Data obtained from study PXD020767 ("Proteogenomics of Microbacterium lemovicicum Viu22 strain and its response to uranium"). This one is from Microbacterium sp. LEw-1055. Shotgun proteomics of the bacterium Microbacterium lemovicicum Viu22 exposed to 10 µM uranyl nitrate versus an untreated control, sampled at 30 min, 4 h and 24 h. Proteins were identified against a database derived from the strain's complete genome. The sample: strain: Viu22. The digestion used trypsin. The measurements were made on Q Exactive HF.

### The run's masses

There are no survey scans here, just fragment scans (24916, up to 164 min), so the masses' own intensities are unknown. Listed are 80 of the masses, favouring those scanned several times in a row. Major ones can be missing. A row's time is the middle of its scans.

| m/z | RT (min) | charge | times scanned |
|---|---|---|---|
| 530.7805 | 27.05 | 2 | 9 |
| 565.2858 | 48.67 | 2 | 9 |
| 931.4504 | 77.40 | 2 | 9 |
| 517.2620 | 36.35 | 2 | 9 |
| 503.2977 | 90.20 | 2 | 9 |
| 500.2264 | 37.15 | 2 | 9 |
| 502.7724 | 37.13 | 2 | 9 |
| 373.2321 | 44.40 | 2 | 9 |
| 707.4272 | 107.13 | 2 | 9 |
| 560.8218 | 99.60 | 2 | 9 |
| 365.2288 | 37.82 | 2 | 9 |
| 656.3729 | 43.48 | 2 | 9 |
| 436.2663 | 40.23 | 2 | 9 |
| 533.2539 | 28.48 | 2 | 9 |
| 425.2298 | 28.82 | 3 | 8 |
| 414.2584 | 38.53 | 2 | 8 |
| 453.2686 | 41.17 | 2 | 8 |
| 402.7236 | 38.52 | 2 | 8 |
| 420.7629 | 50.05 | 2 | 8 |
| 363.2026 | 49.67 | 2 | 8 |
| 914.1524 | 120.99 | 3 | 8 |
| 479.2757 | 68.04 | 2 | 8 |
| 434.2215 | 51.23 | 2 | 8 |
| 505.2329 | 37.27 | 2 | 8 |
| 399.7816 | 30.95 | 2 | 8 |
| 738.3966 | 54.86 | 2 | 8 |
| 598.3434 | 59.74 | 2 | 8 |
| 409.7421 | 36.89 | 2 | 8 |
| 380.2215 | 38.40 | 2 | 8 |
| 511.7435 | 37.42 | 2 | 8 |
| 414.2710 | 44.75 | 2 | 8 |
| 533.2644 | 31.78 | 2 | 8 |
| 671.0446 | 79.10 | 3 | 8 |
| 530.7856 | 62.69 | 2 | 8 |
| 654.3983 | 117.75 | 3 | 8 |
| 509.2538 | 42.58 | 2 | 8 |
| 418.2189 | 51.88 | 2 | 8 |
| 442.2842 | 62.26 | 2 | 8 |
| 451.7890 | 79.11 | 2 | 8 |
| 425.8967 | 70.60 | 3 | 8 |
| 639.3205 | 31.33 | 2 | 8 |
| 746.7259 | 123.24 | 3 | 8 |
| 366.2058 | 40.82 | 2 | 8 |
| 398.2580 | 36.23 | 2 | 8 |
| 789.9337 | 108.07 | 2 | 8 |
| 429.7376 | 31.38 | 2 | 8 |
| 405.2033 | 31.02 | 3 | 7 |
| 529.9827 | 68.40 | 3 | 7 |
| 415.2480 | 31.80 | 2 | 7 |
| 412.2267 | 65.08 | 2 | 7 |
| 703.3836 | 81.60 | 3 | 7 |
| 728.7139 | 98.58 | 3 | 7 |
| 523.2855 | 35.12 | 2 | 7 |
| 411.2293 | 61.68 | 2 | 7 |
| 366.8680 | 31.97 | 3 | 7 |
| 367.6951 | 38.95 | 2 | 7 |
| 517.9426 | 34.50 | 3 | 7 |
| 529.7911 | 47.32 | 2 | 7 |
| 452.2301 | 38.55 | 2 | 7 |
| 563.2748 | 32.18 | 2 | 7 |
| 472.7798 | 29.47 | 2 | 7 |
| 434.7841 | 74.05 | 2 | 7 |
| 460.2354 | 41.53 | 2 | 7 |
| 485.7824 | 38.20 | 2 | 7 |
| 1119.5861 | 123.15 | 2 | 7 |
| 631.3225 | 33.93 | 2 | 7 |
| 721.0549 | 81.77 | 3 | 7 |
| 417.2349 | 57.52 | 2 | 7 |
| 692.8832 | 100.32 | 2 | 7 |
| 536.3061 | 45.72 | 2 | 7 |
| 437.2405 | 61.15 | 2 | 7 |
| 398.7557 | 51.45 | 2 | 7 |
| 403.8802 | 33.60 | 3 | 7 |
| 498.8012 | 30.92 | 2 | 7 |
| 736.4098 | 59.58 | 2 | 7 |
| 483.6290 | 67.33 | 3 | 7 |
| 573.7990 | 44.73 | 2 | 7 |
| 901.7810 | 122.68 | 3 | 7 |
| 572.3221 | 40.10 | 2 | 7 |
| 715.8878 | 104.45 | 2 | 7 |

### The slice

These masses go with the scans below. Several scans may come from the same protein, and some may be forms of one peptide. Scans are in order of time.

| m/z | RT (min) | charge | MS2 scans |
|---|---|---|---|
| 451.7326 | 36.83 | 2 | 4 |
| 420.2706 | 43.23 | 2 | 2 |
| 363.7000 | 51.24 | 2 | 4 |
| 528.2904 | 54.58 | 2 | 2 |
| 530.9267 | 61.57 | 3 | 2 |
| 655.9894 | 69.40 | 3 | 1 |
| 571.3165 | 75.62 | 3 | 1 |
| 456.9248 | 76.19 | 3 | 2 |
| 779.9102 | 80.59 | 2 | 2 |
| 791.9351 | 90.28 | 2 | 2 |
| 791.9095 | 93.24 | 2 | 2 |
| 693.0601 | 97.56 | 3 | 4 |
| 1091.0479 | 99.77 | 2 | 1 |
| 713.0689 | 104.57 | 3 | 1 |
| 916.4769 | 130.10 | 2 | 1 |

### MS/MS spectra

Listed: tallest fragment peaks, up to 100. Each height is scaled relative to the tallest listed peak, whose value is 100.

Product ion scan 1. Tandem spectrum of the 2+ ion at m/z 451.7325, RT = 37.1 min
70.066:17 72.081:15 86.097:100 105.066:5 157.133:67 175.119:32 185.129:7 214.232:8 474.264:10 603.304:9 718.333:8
Fragment matches:
175.12,y(1)
474.26,y(4)
603.30,y(5)
718.33,y(6)
185.13,b(2)
157.13,a(2)
86.10,immonium L/I
Peptide call: ALDEAIDR
Estimated confidence: 99%
From: ATP-dependent zinc metalloprotease FtsH (ftsH, A0A147EZ63, Microbacterium testaceum)

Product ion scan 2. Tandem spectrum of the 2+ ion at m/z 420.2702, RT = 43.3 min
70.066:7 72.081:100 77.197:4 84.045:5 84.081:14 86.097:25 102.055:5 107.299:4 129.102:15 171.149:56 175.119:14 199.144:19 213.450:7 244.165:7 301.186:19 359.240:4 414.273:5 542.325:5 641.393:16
Fragment matches:
244.17,y(2)
301.19,y(3)
414.27,y(4)
542.33,y(6)
641.39,y(7)
199.14,b(2)
129.10,y(1)-18
171.15,a(2)
70.07,immonium P
72.08,immonium V
84.08,immonium K-17
86.10,immonium L/I
Peptide call: VVVGALGPK
Estimated confidence: 99%

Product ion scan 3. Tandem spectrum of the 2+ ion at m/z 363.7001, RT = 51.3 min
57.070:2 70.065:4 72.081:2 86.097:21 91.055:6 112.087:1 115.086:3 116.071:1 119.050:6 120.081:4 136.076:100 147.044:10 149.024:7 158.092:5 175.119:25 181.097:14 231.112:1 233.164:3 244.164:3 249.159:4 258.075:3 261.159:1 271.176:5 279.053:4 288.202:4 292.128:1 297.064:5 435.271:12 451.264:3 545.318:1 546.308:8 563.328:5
Fragment matches: no ion series assigned
Peptide call: no confident match

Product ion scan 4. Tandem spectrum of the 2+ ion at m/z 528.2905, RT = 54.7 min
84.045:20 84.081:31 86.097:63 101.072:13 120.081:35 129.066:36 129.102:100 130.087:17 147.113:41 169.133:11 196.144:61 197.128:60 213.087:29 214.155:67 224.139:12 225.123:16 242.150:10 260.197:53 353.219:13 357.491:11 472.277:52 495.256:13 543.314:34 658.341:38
Fragment matches:
147.11,y(1)
260.20,y(2)
472.28,y(4)
543.31,y(5)
658.34,y(6)
242.15,b(2)
129.10,y(1)-18
130.09,y(1)-17
224.14,b(2)-18
225.12,b(2)-17
495.26,b(5)-18
101.07,a(1)
214.16,a(2)
213.09,internal PD
84.05,immonium Q-17
84.08,immonium K-17
86.10,immonium L/I
Peptide call: QIGVDAPDLK
Estimated confidence: 99%
From: ATP-dependent zinc metalloprotease FtsH (ftsH, A0A147EZ63, Microbacterium testaceum)

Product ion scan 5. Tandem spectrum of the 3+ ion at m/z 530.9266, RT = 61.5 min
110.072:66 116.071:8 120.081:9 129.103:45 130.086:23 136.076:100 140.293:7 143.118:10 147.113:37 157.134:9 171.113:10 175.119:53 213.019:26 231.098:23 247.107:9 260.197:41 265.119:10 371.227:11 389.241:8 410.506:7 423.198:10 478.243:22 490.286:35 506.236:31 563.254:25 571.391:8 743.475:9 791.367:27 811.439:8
Fragment matches:
147.11,y(1)
260.20,y(2)
389.24,y(3)
490.29,y(4)
129.10,y(1)-18
130.09,y(1)-17
371.23,y(3)-18
506.24,b(5)-18
563.25,b(6)-18
791.37,b(8)-18
143.12,internal GI-28
171.11,internal GI
231.10,internal TE
247.11,internal YT-18
265.12,internal YT
423.20,internal HGID
110.07,immonium H
136.08,immonium Y
Peptide call: EGSLHGIDEYTELK
Estimated confidence: 90%

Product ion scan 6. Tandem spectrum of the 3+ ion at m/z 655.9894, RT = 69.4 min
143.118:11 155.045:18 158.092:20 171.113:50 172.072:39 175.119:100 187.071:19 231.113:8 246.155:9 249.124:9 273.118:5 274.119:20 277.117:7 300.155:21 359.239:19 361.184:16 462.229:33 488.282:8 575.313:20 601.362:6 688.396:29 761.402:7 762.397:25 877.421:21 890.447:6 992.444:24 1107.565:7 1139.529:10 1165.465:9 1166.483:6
Fragment matches:
175.12,y(1)
361.18,y(3)
462.23,y(4)
575.31,y(5)
688.40,y(6)
890.45,y(8)
171.11,b(2)
300.16,b(3)
158.09,y(1)-17
273.12,y(2)-17
143.12,a(2)
187.07,internal GE
249.12,internal EF-28
277.12,internal EF
Peptide call: LGEFEAGRESSDLLTADR
Estimated confidence: 90%
Another precursor seems to contribute: GNFDDC[+57.0215]LEIAR (2+, m/z 655.30): b(2) 172.07, y(2) 246.16, y(3) 359.24, y(4) 488.28, y(5) 601.36, y(6) 761.40

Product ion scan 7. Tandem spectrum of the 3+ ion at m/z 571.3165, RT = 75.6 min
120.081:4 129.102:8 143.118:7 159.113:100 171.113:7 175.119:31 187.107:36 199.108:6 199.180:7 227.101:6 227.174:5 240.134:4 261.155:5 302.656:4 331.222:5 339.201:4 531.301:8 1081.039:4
Fragment matches:
175.12,y(1)
331.22,y(2)
531.30,y(4)
187.11,b(2)
339.20,b(4)-18
159.11,a(2)
143.12,internal IG-28
171.11,internal IG
199.11,internal PE-28
227.10,internal PE
Peptide call: SVIGLPEGTVLDAERR
Estimated confidence: 90%

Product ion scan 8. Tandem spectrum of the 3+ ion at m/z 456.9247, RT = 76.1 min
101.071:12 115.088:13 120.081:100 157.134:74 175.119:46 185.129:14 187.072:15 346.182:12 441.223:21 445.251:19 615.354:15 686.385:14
Fragment matches:
175.12,y(1)
346.18,y(3)
445.25,y(4)
615.35,y(6)
686.39,y(7)
185.13,b(2)
157.13,a(2)
187.07,internal DA
101.07,immonium Q
Peptide call: ALDAAIQAAVVGNR
Estimated confidence: 90%

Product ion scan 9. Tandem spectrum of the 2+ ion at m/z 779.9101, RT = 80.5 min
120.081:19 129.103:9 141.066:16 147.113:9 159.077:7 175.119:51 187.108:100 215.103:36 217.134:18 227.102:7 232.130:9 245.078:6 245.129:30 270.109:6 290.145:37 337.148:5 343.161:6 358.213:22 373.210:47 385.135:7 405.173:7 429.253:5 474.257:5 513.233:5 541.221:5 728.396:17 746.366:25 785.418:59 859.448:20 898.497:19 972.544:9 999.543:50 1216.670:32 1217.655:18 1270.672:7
Fragment matches:
147.11,y(1)
373.21,y(3)
474.26,y(4)
746.37,y(7)
859.45,y(8)
972.54,y(9)
1216.67,y(11)
215.10,b(2)
343.16,b(3)
129.10,y(1)-18
187.11,a(2)
217.13,internal PF-28
227.10,internal PE
245.13,internal PF
358.21,internal PFL
120.08,immonium F
Peptide call: DVQPFLIANSTPEK
Estimated confidence: 99%
Another precursor seems to contribute: GTEDGVTIGPLIDDR (2+, m/z 779.39): b(2) 159.08, y(1) 175.12, y(2) 290.15, y(3) 405.17, y(6) 728.40, y(7) 785.42, y(8) 898.50, y(9) 999.54, y(12) 1270.67

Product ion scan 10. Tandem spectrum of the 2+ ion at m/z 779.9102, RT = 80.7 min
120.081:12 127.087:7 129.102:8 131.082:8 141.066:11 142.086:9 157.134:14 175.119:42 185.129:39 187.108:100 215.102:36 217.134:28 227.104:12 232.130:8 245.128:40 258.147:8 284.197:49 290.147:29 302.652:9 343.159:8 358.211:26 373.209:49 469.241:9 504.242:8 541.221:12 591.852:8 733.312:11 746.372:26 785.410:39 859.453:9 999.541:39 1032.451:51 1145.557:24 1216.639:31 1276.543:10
Same precursor as scan 9 and at about the same time. Recurring here: scan 9's b(2), b(3), y(3), y(7) and y(8).
Fragment matches:
373.21,y(3)
746.37,y(7)
859.45,y(8)
1216.64,y(11)
215.10,b(2)
343.16,b(3)
129.10,y(1)-18
258.15,y(2)-18
187.11,a(2)
358.21,internal PFL
120.08,immonium F
Peptide call: DVQPFLIANSTPEK
Estimated confidence: 90%

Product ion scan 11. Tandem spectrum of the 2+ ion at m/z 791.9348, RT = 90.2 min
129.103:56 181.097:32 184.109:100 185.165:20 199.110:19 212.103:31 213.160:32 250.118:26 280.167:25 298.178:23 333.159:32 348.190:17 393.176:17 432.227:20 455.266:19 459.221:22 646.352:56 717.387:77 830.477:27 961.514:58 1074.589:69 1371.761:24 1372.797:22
Fragment matches:
348.19,y(4)
646.35,y(7)
717.39,y(8)
830.48,y(9)
961.51,y(10)
1074.59,y(11)
1371.76,y(14)
212.10,b(2)
129.10,y(1)-18
459.22,y(5)-17
393.18,b(4)-17
184.11,a(2)
181.10,internal PT-18
185.17,internal VI-28
199.11,internal PT
213.16,internal VI
280.17,internal PTV-18
298.18,internal PTV
Peptide call: NPPTVIMLAGLQGSGK
Estimated confidence: 90%
From: Signal recognition particle protein (ffh, A0A2T7WBM3, Microbacterium testaceum)

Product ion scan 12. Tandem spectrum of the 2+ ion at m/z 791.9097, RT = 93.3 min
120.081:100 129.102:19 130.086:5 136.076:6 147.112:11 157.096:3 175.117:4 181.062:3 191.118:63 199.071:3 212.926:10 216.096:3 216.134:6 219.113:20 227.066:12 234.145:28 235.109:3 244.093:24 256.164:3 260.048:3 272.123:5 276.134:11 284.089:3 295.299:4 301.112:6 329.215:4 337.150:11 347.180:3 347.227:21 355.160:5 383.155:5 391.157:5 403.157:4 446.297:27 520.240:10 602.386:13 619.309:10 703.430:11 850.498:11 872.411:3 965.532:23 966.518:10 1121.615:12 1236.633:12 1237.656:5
Fragment matches:
147.11,y(1)
234.15,y(2)
347.23,y(3)
446.30,y(4)
602.39,y(6)
703.43,y(7)
850.50,y(8)
965.53,y(9)
1121.62,y(11)
1236.63,y(12)
219.11,b(2)
129.10,y(1)-18
130.09,y(1)-17
216.13,y(2)-18
329.22,y(3)-18
191.12,a(2)
157.10,internal GV
216.10,internal QD-28
244.09,internal QD
256.16,internal GVV
272.12,internal DGV
276.13,internal FQ
301.11,internal QDG
391.16,internal FQD
120.08,immonium F
Peptide call: AFQDGVDFTGVVLSK
Estimated confidence: 99%
From: Signal recognition particle protein (ffh, A0A2T7WBM3, Microbacterium testaceum)

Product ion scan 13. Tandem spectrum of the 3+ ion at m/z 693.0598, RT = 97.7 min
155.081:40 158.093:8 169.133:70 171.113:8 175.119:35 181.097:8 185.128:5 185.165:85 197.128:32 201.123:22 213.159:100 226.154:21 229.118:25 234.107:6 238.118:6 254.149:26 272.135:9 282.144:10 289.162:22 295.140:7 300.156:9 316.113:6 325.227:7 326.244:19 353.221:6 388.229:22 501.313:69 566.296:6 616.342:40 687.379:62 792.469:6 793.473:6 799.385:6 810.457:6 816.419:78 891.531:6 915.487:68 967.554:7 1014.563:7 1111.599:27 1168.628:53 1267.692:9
Fragment matches:
175.12,y(1)
289.16,y(2)
388.23,y(3)
501.31,y(4)
616.34,y(5)
687.38,y(6)
816.42,y(7)
915.49,y(8)
1014.56,y(9)
1111.60,y(10)
1168.63,y(11)
1267.69,y(12)
213.16,b(2)
326.24,b(3)
158.09,y(1)-17
272.14,y(2)-17
300.16,y(5)-17^2
799.39,y(7)-17
792.47,b(9)-18
891.53,b(10)-18
185.17,a(2)
155.08,internal GP
169.13,internal PV-28
185.13,internal IA
197.13,internal PV
201.12,internal TV
229.12,internal VE
254.15,internal VGP
316.11,internal EAD
Peptide call: VLIAGGPTTVGPVVEADLVNR
Estimated confidence: 99%

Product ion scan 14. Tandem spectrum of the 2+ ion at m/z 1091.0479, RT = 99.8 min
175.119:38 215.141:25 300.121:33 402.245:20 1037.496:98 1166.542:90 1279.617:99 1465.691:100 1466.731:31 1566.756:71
Fragment matches:
175.12,y(1)
402.25,y(3)
1037.50,y(9)
1166.54,y(10)
1279.62,y(11)
1465.69,y(12)
1566.76,y(13)
215.14,internal TL
Peptide call: LASETLTWLETNGYAEQVR
Estimated confidence: 90%

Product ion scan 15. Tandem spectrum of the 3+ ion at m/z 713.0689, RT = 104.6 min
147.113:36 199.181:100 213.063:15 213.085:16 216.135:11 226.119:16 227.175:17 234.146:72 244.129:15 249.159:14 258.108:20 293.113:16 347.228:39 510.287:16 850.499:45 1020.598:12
Fragment matches:
147.11,y(1)
234.15,y(2)
347.23,y(3)
510.29,y(4)
850.50,y(8)
1020.60,y(10)
227.18,b(2)
216.14,y(2)-18
199.18,a(2)
244.13,internal DK
258.11,internal QE
293.11,internal EY
Peptide call: LLQEYIDKNGIGGLLYLSK
Estimated confidence: 90%

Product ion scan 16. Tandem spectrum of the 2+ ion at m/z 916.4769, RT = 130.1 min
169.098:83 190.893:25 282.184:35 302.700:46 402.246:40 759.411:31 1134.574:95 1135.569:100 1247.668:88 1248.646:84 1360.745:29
Fragment matches:
402.25,y(4)
759.41,y(7)
1134.57,y(10)
1247.67,y(11)
1360.75,y(12)
169.10,internal PA
282.18,internal PAI
1135.57,y(10) isotope
Peptide call: ESSPAIIFIDEIDAVGR
Estimated confidence: 90%
From: ATP-dependent zinc metalloprotease FtsH (ftsH, A0A147EZ63, Microbacterium testaceum)

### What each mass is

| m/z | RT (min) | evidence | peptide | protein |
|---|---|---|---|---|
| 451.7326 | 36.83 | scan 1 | ALDEAIDR | ftsH |
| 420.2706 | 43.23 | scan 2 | VVVGALGPK | - |
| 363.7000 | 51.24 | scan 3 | unassigned | - |
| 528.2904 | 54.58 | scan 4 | QIGVDAPDLK | ftsH |
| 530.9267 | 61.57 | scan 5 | EGSLHGIDEYTELK | - |
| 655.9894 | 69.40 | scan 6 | LGEFEAGRESSDLLTADR | - |
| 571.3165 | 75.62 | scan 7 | SVIGLPEGTVLDAERR | - |
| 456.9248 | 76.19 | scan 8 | ALDAAIQAAVVGNR | - |
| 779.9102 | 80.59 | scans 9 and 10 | DVQPFLIANSTPEK | - |
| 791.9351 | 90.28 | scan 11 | NPPTVIMLAGLQGSGK | ffh |
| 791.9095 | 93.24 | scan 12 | AFQDGVDFTGVVLSK | ffh |
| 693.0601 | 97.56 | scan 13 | VLIAGGPTTVGPVVEADLVNR | - |
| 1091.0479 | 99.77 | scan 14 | LASETLTWLETNGYAEQVR | - |
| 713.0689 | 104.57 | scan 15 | LLQEYIDKNGIGGLLYLSK | - |
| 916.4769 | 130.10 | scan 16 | ESSPAIIFIDEIDAVGR | ftsH |

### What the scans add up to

- Scans 1, 4 and 16: 3 peptides of ATP-dependent zinc metalloprotease FtsH (ftsH, A0A147EZ63, Microbacterium testaceum). These scans cover residues 254-270, 328-337 and 396-403 of its 667 residues.
- Scans 11 and 12: 2 peptides of Signal recognition particle protein (ffh, A0A2T7WBM3, Microbacterium testaceum). These scans cover residues 100-115 and 239-253 of its 514 residues.